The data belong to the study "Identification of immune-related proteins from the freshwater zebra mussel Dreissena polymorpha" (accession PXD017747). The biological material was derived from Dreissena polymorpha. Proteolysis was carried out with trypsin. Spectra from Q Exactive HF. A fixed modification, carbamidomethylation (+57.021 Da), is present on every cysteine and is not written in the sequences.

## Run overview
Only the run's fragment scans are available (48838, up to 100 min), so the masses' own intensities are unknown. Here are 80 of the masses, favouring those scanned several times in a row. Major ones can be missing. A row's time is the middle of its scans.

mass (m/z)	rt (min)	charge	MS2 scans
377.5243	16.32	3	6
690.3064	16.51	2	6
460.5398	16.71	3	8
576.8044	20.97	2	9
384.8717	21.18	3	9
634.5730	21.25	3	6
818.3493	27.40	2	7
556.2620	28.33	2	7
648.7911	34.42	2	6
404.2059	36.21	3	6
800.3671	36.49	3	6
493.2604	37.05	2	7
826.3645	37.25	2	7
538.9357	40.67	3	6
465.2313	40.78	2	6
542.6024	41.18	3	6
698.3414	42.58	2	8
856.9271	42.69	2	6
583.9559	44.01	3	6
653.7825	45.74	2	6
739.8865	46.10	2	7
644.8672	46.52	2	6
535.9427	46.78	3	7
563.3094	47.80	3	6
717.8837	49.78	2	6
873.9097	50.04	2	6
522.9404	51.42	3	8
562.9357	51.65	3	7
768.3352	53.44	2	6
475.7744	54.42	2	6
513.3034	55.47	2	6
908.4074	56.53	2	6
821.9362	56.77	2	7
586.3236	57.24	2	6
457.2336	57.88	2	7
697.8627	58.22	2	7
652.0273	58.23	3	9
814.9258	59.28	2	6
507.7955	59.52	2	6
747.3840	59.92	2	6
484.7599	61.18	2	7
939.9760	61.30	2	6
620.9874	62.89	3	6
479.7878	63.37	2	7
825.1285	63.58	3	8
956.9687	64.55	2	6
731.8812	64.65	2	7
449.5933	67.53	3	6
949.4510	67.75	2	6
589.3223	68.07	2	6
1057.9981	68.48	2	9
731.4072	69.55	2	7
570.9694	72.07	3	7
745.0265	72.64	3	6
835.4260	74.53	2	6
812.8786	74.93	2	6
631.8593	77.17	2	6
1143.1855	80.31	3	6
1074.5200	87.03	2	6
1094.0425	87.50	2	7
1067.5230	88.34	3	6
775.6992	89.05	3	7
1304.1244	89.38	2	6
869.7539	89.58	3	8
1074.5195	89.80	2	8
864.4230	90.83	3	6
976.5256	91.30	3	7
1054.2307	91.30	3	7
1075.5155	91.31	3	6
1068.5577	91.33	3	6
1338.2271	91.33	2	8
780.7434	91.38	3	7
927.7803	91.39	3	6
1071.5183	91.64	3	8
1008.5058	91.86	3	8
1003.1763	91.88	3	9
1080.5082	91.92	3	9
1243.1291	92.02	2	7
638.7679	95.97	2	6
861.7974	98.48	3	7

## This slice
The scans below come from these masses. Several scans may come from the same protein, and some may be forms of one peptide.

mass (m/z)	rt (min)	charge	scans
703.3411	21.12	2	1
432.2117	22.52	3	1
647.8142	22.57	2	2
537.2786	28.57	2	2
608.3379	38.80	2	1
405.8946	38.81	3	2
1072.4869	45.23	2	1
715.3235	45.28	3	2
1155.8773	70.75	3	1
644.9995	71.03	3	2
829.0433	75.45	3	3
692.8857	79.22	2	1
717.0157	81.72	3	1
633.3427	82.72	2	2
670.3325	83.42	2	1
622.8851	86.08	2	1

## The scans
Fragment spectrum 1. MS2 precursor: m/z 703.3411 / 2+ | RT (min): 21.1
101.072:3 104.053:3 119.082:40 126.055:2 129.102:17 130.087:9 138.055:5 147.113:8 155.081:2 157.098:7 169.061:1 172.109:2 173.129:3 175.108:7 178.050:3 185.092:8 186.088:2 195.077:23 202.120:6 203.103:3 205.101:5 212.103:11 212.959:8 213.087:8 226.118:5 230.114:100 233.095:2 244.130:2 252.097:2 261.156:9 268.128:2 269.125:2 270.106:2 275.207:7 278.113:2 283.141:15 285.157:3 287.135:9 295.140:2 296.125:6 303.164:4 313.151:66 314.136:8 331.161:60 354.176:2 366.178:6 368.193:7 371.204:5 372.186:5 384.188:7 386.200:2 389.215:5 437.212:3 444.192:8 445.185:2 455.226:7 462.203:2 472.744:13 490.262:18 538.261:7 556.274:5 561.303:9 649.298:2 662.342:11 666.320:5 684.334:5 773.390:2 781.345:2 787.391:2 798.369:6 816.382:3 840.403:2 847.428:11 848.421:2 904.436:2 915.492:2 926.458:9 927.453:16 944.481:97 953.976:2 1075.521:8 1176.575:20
Fragment ions:
147.113  y1 +K
261.156  y2 +N
389.215  y3 +Q
490.262  y4 +T
561.303  y5 +A
662.342  y6 +T
847.428  y8 +GQ
944.481  y9 +P
472.744  y9²⁺
1075.521  y10 +M
538.261  y10²⁺
1176.575  y11 +T
230.114  b2 +TQ
331.161  b3 +T
462.203  b4 +M
129.102  y1-H2O
130.087  y1-NH3
244.130  y2-NH3
371.204  y3-H2O
372.186  y3-NH3
927.453  y9-NH3
212.103  b2-H2O
213.087  b2-NH3
313.151  b3-H2O
314.136  b3-NH3
444.192  b4-H2O
202.120  a2
303.164  a3
155.081  internal PG
186.088  internal GQ
205.101  internal TM-CO
233.095  internal TM
269.125  internal GQT-H2O
283.141  internal PGQ
287.135  internal GQT
384.188  internal PGQT
455.226  internal PGQTA
556.274  internal PGQTAT
101.072  imm. Q
104.053  imm. M
Assignment: TQTMPGQTATQNK (confident)
From: Transglutaminase-like domain-containing protein (DPMN_165243, A0A9D4EVQ6)

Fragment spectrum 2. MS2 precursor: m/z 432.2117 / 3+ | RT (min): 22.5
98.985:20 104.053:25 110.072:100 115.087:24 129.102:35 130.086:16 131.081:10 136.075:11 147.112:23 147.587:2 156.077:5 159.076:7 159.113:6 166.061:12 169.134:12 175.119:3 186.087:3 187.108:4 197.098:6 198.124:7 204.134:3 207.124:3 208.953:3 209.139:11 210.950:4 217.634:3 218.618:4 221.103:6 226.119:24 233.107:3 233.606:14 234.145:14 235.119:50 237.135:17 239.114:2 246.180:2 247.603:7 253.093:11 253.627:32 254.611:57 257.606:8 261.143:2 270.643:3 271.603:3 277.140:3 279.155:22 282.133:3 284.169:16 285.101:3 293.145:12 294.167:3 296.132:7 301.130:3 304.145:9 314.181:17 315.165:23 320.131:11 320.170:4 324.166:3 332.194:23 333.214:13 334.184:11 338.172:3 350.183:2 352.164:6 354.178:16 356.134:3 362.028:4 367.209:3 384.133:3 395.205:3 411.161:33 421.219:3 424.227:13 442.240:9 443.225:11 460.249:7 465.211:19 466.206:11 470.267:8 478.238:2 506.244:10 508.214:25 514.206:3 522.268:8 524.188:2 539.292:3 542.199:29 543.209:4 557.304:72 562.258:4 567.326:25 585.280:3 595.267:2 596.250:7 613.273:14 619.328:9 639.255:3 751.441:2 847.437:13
Fragment ions:
147.112  y1 +K
204.134  y2 +G
332.194  y3 +Q
460.249  y4 +Q
557.304  y5 +P
279.155  y5²⁺
159.076  b2 +GT
296.132  b3 +H
411.161  b4 +D
542.199  b5 +M
271.603  b5²⁺
639.255  b6 +P
320.131  b6²⁺
129.102  y1-H2O
130.086  y1-NH3
187.108  y2-NH3
314.181  y3-H2O
315.165  y3-NH3
442.240  y4-H2O
443.225  y4-NH3
270.643  y5-NH3²⁺
524.188  b5-H2O
131.081  a2
514.206  a5
354.178  internal PQQ
384.133  internal HDM
104.053  imm. M
110.072  imm. H
Assignment: GTHDMPVPQQGK (confident)
From: Transglutaminase-like domain-containing protein (DPMN_165243, A0A9D4EVQ6)
Further peaks fit a co-eluting peptide: ASVHM(ox)AIPHVSK (3+, m/z 431.56): y2 234.145, y3 333.214, b4 395.205, y5 567.326, b6 613.273, y7 751.441

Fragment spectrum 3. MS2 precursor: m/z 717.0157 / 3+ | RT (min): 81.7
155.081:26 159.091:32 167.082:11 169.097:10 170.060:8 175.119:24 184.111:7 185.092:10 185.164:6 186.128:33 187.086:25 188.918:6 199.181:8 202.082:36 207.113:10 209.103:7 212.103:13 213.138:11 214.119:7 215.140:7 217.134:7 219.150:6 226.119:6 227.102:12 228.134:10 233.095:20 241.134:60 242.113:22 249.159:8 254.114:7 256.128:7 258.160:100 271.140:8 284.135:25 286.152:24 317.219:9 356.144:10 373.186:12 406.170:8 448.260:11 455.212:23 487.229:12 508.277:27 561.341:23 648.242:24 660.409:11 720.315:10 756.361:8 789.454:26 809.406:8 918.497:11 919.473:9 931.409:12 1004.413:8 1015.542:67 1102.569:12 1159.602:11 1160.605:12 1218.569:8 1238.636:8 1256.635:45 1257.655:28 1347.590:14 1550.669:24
Fragment ions:
317.219  y3 +GLK
448.260  y4 +M
561.341  y5 +L
660.409  y6 +V
789.454  y7 +E
918.497  y8 +E
1015.542  y9 +P
508.277  y9²⁺
1102.569  y10 +S
1159.602  y11 +G
1256.635  y12 +P
1238.636  y12-H2O
648.242  b6-H2O
233.095  a2
242.113  internal PGS
271.140  internal NGV
356.144  internal PEE
406.170  internal SFNG
455.212  internal PEEV
1160.605  y11 M+1
Assignment: EMSFNGVQPGSPEEVLMGLK (confident)
From: Transglutaminase-like domain-containing protein (DPMN_165243, A0A9D4EVQ6)

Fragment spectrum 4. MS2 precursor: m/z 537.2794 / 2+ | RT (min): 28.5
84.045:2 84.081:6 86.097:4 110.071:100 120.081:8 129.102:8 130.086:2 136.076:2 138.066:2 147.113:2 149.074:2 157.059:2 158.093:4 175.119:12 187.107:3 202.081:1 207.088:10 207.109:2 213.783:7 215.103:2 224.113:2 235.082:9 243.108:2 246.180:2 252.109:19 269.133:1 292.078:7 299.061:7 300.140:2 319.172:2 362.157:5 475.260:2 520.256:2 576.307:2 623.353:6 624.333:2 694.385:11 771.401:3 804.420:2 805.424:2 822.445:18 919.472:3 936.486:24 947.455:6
Fragment ions:
175.119  y1 +R
623.353  y5
694.385  y6 +A
822.445  y7 +Q
936.486  y8 +N
252.109  b2 +HN
158.093  y1-NH3
805.424  y7-NH3
235.082  b2-NH3
362.157  b3-H2O
224.113  a2
243.108  internal NQ
84.045  imm. Q-NH3
86.097  imm. L/I
110.071  imm. H
120.081  imm. F
Assignment: HNQASFTLR (confident)
From: Transglutaminase-like domain-containing protein (DPMN_165243, A0A9D4EVQ6)

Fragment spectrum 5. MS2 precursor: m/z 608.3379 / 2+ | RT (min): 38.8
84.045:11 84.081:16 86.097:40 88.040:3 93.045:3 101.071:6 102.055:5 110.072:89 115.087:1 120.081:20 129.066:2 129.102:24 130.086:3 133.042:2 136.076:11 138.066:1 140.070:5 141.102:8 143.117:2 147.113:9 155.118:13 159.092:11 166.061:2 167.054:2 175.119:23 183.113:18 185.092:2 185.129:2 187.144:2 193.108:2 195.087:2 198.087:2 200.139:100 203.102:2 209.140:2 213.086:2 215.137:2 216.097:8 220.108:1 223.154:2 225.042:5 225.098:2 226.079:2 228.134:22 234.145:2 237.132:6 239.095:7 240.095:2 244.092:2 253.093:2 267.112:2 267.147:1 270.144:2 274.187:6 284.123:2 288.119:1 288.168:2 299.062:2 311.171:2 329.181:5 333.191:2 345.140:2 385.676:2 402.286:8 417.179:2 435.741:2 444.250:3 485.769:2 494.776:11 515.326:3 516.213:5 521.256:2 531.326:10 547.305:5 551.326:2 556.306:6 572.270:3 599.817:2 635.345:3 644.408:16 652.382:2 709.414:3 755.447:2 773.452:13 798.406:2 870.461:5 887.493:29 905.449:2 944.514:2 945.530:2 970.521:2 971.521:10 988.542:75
Fragment ions:
175.119  y1 +R
274.187  y2 +V
402.286  y3 +K
531.326  y4 +E
644.408  y5 +I
773.452  y6 +E
887.493  y7 +N
444.250  y7²⁺
988.542  y8 +T
494.776  y8²⁺
228.134  b2 +NI
329.181  b3 +T
572.270  b5 +NE
755.447  y6-H2O
870.461  y7-NH3
435.741  y7-NH3²⁺
970.521  y8-H2O
971.521  y8-NH3
485.769  y8-H2O²⁺
311.171  b3-H2O
200.139  a2
599.817  p-NH3²⁺
187.144  internal IT-CO
198.087  internal TN-H2O
215.137  internal IT
216.097  internal TN
244.092  internal NE
345.140  internal TNE
84.045  imm. E-H2O
84.081  imm. K-NH3
86.097  imm. L/I
102.055  imm. E
Assignment: NITNEIEKVR (confident)
From: Transglutaminase-like domain-containing protein (DPMN_165243, A0A9D4EVQ6)

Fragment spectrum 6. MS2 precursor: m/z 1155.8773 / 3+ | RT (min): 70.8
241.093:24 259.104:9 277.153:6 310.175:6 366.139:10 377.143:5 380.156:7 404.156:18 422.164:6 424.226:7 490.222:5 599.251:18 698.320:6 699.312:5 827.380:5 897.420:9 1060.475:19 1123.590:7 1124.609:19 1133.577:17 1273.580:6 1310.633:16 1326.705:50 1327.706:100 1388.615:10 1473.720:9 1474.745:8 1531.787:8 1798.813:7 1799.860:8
Fragment ions:
310.175  y2 +YK
599.251  y4 +CE
698.320  y5 +V
897.420  y7 +AQ
1060.475  y8 +Y
1273.580  y10 +NV
1388.615  y11 +D
1798.813  y15
259.104  b3 +NGS
422.164  b4 +Y
241.093  b3-H2O
404.156  b4-H2O
827.380  b7-H2O
1310.633  b23-H2O²⁺
424.226  internal YIF
Assignment: NGSYIFYIYAKEDTPANKDNVYAQVCEYK selected as M+2 (leaning) or NGSYIFYIYAKEDTPAN(deam)KDNVYAQVCEYK selected as M+1 (doubtful)
Deamidation and a 13C precursor both add about 1 Da.
From: Transglutaminase-like domain-containing protein (DPMN_165243, A0A9D4EVQ6)

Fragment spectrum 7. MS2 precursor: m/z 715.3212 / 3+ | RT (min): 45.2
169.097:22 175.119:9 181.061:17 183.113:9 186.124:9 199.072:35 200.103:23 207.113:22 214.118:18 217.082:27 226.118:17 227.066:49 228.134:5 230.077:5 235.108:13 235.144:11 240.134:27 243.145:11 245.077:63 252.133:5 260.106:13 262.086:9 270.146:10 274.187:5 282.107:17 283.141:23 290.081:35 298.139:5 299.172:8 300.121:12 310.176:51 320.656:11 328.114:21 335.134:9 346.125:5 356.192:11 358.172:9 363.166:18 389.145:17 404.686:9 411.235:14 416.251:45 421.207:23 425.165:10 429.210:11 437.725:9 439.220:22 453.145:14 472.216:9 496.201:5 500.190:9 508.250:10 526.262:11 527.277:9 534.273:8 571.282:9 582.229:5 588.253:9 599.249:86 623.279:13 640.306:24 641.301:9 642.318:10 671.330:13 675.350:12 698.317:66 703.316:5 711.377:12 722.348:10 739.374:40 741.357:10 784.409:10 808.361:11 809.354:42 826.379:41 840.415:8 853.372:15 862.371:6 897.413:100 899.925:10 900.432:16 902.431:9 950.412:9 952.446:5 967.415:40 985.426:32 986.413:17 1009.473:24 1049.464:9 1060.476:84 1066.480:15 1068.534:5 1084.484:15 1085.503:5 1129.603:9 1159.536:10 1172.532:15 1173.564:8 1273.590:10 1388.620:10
Fragment ions:
310.176  y2 +YK
439.220  y3 +E
599.249  y4 +C
698.317  y5 +V
826.379  y6 +Q
897.413  y7 +A
1060.476  y8 +Y
1159.536  y9 +V
1273.590  y10 +N
1388.620  y11 +D
899.925  y15²⁺
245.077  b2 +ED
346.125  b3 +T
985.426  b9
1084.484  b10 +V
853.372  b15²⁺
421.207  y3-H2O
808.361  y6-H2O
809.354  y6-NH3
404.686  y6-H2O²⁺
227.066  b2-H2O
328.114  b3-H2O
425.165  b4-H2O
496.201  b5-H2O
967.415  b9-H2O
1066.480  b10-H2O
217.082  a2
169.097  internal PA
186.124  internal NV-CO
200.103  internal AQ
207.113  internal YA-CO
214.118  internal NV
228.134  internal QV
230.077  internal DN
235.108  internal YA
243.145  internal NK
252.133  internal TPA-H2O
260.106  internal VC
262.086  internal CE-CO
270.146  internal TPA
283.141  internal PAN
290.081  internal CE
299.172  internal AQV
358.172  internal NKD
363.166  internal YAQ
389.145  internal VCE
411.235  internal PANK
429.210  internal ANKD
453.145  internal CEY
472.216  internal NKDN
526.262  internal PANKD
640.306  internal PANKDN
900.432  y15²⁺ M+1
Assignment: EDTPANKDNVYAQVCEYK (fairly confident)
From: Transglutaminase-like domain-containing protein (DPMN_165243, A0A9D4EVQ6)

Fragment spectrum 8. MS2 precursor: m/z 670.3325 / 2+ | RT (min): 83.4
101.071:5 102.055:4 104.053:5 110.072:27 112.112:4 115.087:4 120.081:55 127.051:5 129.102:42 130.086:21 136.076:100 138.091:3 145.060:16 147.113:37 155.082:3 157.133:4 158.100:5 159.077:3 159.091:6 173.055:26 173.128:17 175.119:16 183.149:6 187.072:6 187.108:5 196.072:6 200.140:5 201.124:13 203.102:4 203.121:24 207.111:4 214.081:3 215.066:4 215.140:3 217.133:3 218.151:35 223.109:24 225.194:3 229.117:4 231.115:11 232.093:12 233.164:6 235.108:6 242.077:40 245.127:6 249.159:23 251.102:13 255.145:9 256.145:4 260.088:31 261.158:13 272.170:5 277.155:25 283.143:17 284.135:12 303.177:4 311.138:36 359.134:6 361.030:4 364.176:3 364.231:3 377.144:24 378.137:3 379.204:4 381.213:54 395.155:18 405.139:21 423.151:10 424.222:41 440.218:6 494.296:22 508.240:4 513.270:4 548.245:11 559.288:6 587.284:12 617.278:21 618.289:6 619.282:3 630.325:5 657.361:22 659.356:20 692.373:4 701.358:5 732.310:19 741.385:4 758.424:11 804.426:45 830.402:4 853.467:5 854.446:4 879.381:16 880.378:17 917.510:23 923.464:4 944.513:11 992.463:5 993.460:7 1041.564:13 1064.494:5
Fragment ions:
147.113  y1 +K
218.151  y2 +A
381.213  y3 +Y
494.296  y4 +I
657.361  y5 +Y
804.426  y6 +F
917.510  y7 +I
173.055  b2 +N(deam)G
260.088  b3 +S
423.151  b4 +Y
129.102  y1-H2O
130.086  y1-NH3
200.140  y2-H2O
201.124  y2-NH3
242.077  b3-H2O
405.139  b4-H2O
145.060  a2
232.093  a3
395.155  a4
207.111  internal YA-CO
223.109  internal SY-CO
233.164  internal IF-CO
235.108  internal YA
249.159  internal YI-CO
251.102  internal SY
261.158  internal IF
277.155  internal YI
283.143  internal FY-CO
311.138  internal FY
424.222  internal YIF
440.218  internal YIY
587.284  internal YIFY
120.081  imm. F
136.076  imm. Y
Assignment: N(deam)GSYIFYIYAK (confident)
From: Transglutaminase-like domain-containing protein (DPMN_165243, A0A9D4EVQ6)

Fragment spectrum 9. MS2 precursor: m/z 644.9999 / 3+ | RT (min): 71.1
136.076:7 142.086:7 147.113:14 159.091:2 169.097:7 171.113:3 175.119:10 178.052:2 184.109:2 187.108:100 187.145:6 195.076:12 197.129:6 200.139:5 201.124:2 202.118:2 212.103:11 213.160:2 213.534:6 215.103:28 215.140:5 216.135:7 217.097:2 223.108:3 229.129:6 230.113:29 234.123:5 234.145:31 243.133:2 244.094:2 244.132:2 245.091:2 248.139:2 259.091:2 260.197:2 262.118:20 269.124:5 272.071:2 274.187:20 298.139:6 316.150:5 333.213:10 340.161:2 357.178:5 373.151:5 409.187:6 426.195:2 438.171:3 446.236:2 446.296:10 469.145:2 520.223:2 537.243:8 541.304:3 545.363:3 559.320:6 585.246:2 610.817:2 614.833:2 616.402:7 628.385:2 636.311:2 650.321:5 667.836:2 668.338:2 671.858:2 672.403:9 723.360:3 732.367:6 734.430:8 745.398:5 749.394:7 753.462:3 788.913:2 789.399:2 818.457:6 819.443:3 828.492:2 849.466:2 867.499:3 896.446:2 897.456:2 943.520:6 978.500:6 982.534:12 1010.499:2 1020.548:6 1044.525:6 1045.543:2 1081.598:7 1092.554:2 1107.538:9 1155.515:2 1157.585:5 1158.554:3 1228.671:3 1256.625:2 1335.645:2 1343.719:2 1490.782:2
Fragment ions:
147.113  y1 +K
234.145  y2 +S
333.213  y3 +V
446.296  y4 +L
545.363  y5 +V
616.402  y6 +A
753.462  y7 +H
867.499  y8 +N
982.534  y9 +D
1081.598  y10 +V
541.304  y10²⁺
1228.671  y11 +F
614.833  y11²⁺
671.858  y12²⁺ +N
745.398  y13²⁺ +F
215.103  b2 +DV
316.150  b3 +T
216.135  y2-H2O
215.140  y4-NH3²⁺
298.139  b3-H2O
426.195  b4-H2O
187.108  a2
171.113  internal AV
201.124  internal VT
213.160  internal VL
234.123  internal FN-CO
262.118  internal FN
409.187  internal FNF
438.171  internal DNHA
537.243  internal QFNF
Assignment: DVTQFNFVDNHAVLVSK (confident)
From: Transglutaminase-like domain-containing protein (DPMN_165243, A0A9D4EVQ6)
Further peaks fit a co-eluting peptide: AGTQIENIEEDFRNGLK (3+, m/z 645.32): b3 230.113, y2 260.197, y6 734.430, y8 978.500, y9 1107.538

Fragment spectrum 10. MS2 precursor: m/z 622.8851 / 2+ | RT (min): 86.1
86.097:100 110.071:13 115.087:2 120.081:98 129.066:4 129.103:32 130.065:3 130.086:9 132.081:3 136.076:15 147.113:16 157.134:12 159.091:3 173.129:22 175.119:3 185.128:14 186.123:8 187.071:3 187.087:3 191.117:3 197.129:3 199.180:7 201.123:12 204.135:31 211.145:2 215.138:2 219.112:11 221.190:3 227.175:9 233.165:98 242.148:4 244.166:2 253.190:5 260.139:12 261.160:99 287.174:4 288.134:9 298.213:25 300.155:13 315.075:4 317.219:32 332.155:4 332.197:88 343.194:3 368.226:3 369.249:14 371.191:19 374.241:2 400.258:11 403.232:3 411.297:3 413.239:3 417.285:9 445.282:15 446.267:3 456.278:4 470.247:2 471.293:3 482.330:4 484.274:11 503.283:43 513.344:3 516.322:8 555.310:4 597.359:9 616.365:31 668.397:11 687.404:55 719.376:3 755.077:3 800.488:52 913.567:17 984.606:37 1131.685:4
Fragment ions:
147.113  y1 +K
204.135  y2 +G
317.219  y3 +I
503.283  y5 +GE
616.365  y6 +L
687.404  y7 +A
800.488  y8 +L
913.567  y9 +L
984.606  y10 +A
1131.685  y11 +F
261.160  b2 +LF
332.197  b3 +A
445.282  b4 +L
129.103  y1-H2O
130.086  y1-NH3
186.123  y2-H2O
233.165  a2
417.285  a4
157.134  internal AL-CO
185.128  internal AL
187.071  internal GE
191.117  internal FA-CO
199.180  internal LL-CO
219.112  internal FA
227.175  internal LL
242.148  internal ALG
298.213  internal ALL
300.155  internal LGE
369.249  internal ALLA
371.191  internal ALGE
411.297  internal LLAL
413.239  internal LGEI
86.097  imm. L/I
120.081  imm. F
Assignment: LFALLALGEIGK (confident)
From: TATA-binding protein interacting (TIP20) domain-containing protein (DPMN_021261, A0A9D4SBN0)

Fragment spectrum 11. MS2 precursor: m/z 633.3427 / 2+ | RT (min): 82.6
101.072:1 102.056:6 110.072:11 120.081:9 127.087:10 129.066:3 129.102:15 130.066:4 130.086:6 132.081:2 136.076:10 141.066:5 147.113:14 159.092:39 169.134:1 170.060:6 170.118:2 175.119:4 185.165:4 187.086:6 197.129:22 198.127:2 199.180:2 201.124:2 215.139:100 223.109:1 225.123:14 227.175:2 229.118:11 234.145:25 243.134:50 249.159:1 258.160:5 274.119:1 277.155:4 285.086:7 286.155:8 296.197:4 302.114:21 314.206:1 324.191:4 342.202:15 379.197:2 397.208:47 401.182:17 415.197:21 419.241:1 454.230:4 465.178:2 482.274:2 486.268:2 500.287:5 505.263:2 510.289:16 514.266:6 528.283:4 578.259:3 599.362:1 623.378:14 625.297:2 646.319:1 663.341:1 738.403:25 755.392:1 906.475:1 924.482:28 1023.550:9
Fragment ions:
147.113  y1 +K
234.145  y2 +S
397.208  y3 +Y
510.289  y4 +I
623.378  y5 +L
738.403  y6 +D
924.482  y7 +W
1023.550  y8 +V
243.134  b2 +EL
342.202  b3 +V
528.283  b4 +W
129.102  y1-H2O
130.086  y1-NH3
379.197  y3-H2O
906.475  y7-H2O
454.230  y7-NH3²⁺
225.123  b2-H2O
324.191  b3-H2O
625.297  b5-H2O
102.056  a1
215.139  a2
314.206  a3
500.287  a4
199.180  internal LI-CO
201.124  internal DL-CO
227.175  internal LI
229.118  internal DL
249.159  internal IY-CO
258.160  internal VW-CO
274.119  internal WD-CO
277.155  internal IY
286.155  internal VW
302.114  internal WD
401.182  internal VWD
415.197  internal WDL
505.263  internal DLIY
514.266  internal LVWD
136.076  imm. Y
159.092  imm. W
Assignment: ELVWDLIYSK (confident)
From: Transglutaminase-like domain-containing protein (DPMN_165243, A0A9D4EVQ6)

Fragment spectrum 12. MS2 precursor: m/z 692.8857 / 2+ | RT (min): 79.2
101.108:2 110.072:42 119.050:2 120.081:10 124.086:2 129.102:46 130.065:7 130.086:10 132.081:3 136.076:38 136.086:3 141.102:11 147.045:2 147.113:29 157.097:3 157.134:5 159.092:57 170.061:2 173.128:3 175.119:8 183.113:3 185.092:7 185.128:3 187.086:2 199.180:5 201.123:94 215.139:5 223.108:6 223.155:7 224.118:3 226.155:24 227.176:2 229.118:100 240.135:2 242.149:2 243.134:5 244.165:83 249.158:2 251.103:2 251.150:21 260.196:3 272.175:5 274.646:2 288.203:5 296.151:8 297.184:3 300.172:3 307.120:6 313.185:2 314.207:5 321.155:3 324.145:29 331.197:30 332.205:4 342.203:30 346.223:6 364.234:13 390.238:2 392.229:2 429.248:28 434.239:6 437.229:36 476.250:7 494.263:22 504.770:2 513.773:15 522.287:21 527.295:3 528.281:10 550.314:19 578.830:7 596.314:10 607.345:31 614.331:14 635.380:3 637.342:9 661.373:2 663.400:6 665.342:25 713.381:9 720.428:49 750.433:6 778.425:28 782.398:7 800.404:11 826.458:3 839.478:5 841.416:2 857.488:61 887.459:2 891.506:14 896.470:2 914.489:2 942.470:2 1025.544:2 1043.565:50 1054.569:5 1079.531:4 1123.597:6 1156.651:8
Fragment ions:
147.113  y1 +K
244.165  y2 +P
331.197  y3 +S
494.263  y4 +Y
607.345  y5 +I
720.428  y6 +L
857.488  y7 +H
429.248  y7²⁺
1043.565  y8 +W
522.287  y8²⁺
1156.651  y9 +I
578.830  y9²⁺
229.118  b2 +DL
342.203  b3 +I
528.281  b4 +W
665.342  b5 +H
778.425  b6 +L
891.506  b7 +I
1054.569  b8 +Y
129.102  y1-H2O
130.086  y1-NH3
226.155  y2-H2O
313.185  y3-H2O
476.250  y4-H2O
839.478  y7-H2O
513.773  y8-NH3²⁺
1123.597  b9-H2O
201.123  a2
314.207  a3
637.342  a5
750.433  a6
157.097  internal SP-CO
185.092  internal SP
199.180  internal LI-CO
223.108  internal YS-CO
223.155  internal HL-CO
227.176  internal LI
251.103  internal YS
251.150  internal HL
272.175  internal IW-CO
296.151  internal WH-CO
300.172  internal IW
324.145  internal WH
364.234  internal HLI
390.238  internal LIY
437.229  internal IWH
527.295  internal HLIY
550.314  internal LIWH
101.108  imm. K
110.072  imm. H
136.076  imm. Y
159.092  imm. W
Assignment: DLIWHLIYSPK (confident)
From: Transglutaminase-like domain-containing protein (DPMN_165243, A0A9D4EVQ6)

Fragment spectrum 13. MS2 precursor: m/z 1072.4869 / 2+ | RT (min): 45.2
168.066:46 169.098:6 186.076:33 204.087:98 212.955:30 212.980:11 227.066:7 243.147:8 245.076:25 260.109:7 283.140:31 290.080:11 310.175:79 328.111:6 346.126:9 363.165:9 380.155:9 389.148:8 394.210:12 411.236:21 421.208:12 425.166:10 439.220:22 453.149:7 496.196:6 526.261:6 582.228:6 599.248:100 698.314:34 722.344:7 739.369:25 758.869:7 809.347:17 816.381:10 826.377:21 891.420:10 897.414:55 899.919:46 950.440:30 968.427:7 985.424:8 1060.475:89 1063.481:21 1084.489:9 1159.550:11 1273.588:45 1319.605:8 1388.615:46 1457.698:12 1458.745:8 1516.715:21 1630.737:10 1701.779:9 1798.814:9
Same neutral mass as scan 7, in a different charge state and at about the same time. The peaks in common include scan 7's y5, y6, y7, y8, y9, y10, y11 and y15²⁺.
Fragment ions:
310.175  y2 +YK
439.220  y3 +E
599.248  y4 +C
698.314  y5 +V
826.377  y6 +Q
897.414  y7 +A
1060.475  y8 +Y
1159.550  y9 +V
1273.588  y10 +N
1388.615  y11 +D
1516.715  y12 +K
758.869  y12²⁺
1630.737  y13 +N
1701.779  y14 +A
1798.814  y15 +P
899.919  y15²⁺
950.440  y16²⁺ +T
245.076  b2 +ED
346.126  b3 +T
985.424  b9
1084.489  b10 +V
421.208  y3-H2O
582.228  y4-NH3
809.347  y6-NH3
891.420  y15-NH3²⁺
227.066  b2-H2O
328.111  b3-H2O
425.166  b4-H2O
496.196  b5-H2O
1063.481  p-H2O²⁺
169.098  internal PA
243.147  internal NK
283.140  internal PAN
290.080  internal CE
363.165  internal YAQ
389.148  internal VCE
411.236  internal PANK
526.261  internal PANKD
Assignment: EDTPANKDNVYAQVCEYK (confident)
From: Transglutaminase-like domain-containing protein (DPMN_165243, A0A9D4EVQ6)

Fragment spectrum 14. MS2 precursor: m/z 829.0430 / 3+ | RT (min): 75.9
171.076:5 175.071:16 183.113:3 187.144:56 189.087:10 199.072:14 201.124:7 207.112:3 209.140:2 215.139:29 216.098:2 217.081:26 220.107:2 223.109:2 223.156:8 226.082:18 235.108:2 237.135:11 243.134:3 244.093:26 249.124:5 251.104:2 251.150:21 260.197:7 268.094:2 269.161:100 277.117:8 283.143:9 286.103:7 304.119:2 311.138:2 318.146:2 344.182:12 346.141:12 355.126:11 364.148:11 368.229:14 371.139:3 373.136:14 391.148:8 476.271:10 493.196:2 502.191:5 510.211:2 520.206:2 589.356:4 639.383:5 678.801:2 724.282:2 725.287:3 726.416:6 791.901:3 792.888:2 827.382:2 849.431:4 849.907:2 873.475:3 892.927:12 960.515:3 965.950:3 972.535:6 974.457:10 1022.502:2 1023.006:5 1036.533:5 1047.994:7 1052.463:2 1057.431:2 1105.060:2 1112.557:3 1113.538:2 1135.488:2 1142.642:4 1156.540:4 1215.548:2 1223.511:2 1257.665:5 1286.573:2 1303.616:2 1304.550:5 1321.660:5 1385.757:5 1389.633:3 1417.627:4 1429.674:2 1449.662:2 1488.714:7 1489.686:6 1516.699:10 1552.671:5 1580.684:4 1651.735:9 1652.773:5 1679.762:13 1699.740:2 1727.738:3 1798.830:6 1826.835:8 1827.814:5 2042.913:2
Fragment ions:
189.087  b2 +ST
304.119  b3 +D
391.148  b4 +S
1135.488  b12
1651.735  b17
171.076  b2-H2O
286.103  b3-H2O
373.136  b4-H2O
Assignment: STDSASGGETLEESGRSSKEGSPTK selected as M+1 (doubtful)
From: Class II aldolase/adducin N-terminal domain-containing protein (DPMN_165753, A0A9D4ITJ5), if the peptide is right

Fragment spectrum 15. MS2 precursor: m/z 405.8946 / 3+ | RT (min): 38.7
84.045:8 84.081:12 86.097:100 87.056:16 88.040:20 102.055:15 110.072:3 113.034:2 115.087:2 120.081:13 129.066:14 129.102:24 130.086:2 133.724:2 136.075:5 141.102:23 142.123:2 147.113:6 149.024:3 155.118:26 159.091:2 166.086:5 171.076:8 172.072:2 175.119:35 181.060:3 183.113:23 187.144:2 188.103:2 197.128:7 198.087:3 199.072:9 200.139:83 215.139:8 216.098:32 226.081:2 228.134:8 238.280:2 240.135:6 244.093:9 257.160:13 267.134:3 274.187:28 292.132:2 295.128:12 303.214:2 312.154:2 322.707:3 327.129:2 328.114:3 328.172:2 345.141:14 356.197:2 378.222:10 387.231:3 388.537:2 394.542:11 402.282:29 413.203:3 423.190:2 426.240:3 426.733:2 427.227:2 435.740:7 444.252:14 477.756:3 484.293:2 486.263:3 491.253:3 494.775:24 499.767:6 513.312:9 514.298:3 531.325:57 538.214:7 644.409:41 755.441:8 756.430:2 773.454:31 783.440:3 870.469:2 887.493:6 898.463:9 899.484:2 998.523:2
Same neutral mass as scan 5, at another charge and at about the same time. Recurring here: that scan's y2, y3, y4, y5, y6, y7, y7²⁺ and y8²⁺.
Fragment ions:
175.119  y1 +R
274.187  y2 +V
402.282  y3 +K
531.325  y4 +E
644.409  y5 +I
322.707  y5²⁺
773.454  y6 +E
387.231  y6²⁺
887.493  y7 +N
444.252  y7²⁺
494.775  y8²⁺ +T
228.134  b2 +NI
257.160  y2-NH3
513.312  y4-H2O
514.298  y4-NH3
755.441  y6-H2O
756.430  y6-NH3
378.222  y6-H2O²⁺
870.469  y7-NH3
435.740  y7-NH3²⁺
486.263  y8-NH3²⁺
312.154  b3-NH3
87.056  a1
200.139  a2
187.144  internal IT-CO
188.103  internal TN-CO
197.128  internal IT-H2O
198.087  internal TN-H2O
215.139  internal IT
216.098  internal TN
226.081  internal NE-H2O
244.093  internal NE
327.129  internal TNE-H2O
345.141  internal TNE
84.045  imm. E-H2O
84.081  imm. K-NH3
86.097  imm. L/I
102.055  imm. E
Assignment: NITNEIEKVR (confident)
From: Transglutaminase-like domain-containing protein (DPMN_165243, A0A9D4EVQ6)

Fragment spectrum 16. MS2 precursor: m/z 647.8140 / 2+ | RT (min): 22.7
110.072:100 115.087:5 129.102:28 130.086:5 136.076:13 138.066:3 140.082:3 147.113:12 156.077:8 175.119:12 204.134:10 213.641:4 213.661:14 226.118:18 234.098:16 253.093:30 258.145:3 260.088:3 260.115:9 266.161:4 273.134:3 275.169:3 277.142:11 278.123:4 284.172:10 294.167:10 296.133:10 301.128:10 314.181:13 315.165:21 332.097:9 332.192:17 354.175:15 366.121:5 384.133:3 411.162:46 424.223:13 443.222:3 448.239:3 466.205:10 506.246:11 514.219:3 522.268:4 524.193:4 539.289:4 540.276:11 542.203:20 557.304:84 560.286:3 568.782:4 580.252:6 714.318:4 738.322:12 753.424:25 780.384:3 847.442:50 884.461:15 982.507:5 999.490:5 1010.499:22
The same neutral mass as scan 2, at another charge and at about the same time. Recurring here: scan 2's b3, b4, b5, y1, y2, y3 and y5.
Fragment ions:
147.113  y1 +K
204.134  y2 +G
332.192  y3 +Q
557.304  y5 +PQ
753.424  y7 +PV
884.461  y8 +M
999.490  y9 +D
568.782  y10²⁺ +H
296.133  b3 +GTH
411.162  b4 +D
542.203  b5 +M
738.322  b7 +PV
129.102  y1-H2O
130.086  y1-NH3
314.181  y3-H2O
315.165  y3-NH3
443.222  y4-NH3
540.276  y5-NH3
278.123  b3-H2O
524.193  b5-H2O
226.118  internal PQ
253.093  internal HD
354.175  internal PQQ
384.133  internal HDM
110.072  imm. H
Assignment: GTHDMPVPQQGK (confident)
From: Transglutaminase-like domain-containing protein (DPMN_165243, A0A9D4EVQ6)

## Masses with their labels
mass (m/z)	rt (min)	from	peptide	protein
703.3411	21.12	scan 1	TQTMPGQTATQNK	Transglutaminase-like domain-containing protein (A0A9D4EVQ6)
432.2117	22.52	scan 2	GTHDMPVPQQGK	Transglutaminase-like domain-containing protein (A0A9D4EVQ6)
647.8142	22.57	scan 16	GTHDMPVPQQGK	Transglutaminase-like domain-containing protein (A0A9D4EVQ6)
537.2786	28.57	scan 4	HNQASFTLR	Transglutaminase-like domain-containing protein (A0A9D4EVQ6)
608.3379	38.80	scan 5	NITNEIEKVR	Transglutaminase-like domain-containing protein (A0A9D4EVQ6)
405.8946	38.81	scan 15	NITNEIEKVR	Transglutaminase-like domain-containing protein (A0A9D4EVQ6)
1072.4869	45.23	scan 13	EDTPANKDNVYAQVCEYK	Transglutaminase-like domain-containing protein (A0A9D4EVQ6)
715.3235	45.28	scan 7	EDTPANKDNVYAQVCEYK	Transglutaminase-like domain-containing protein (A0A9D4EVQ6)
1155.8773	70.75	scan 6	NGSYIFYIYAKEDTPANKDNVYAQVCEYK selected as M+2 (uncertain)	Transglutaminase-like domain-containing protein (A0A9D4EVQ6)
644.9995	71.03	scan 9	DVTQFNFVDNHAVLVSK	Transglutaminase-like domain-containing protein (A0A9D4EVQ6)
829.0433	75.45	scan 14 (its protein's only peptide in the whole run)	STDSASGGETLEESGRSSKEGSPTK selected as M+1 (only a guess)	Class II aldolase/adducin N-terminal domain-containing protein (A0A9D4ITJ5), if the peptide is right (rests on one peptide)
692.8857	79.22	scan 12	DLIWHLIYSPK	Transglutaminase-like domain-containing protein (A0A9D4EVQ6)
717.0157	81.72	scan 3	EMSFNGVQPGSPEEVLMGLK	Transglutaminase-like domain-containing protein (A0A9D4EVQ6)
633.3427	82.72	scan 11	ELVWDLIYSK	Transglutaminase-like domain-containing protein (A0A9D4EVQ6)
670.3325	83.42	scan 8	N(deam)GSYIFYIYAK	Transglutaminase-like domain-containing protein (A0A9D4EVQ6)
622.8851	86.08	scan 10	LFALLALGEIGK	TATA-binding protein interacting (TIP20) domain-containing protein (A0A9D4SBN0)

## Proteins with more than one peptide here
- Scans 1, 2, 3, 4, 5, 6, 7, 8, 9, 11, 12, 13, 15 and 16: 11 peptides of Transglutaminase-like domain-containing protein (DPMN_165243, A0A9D4EVQ6). These scans cover residues 34-50, 58-68, 300-308, 484-496, 568-579, 664-683, 696-715 and 919-947 of its 1299 residues.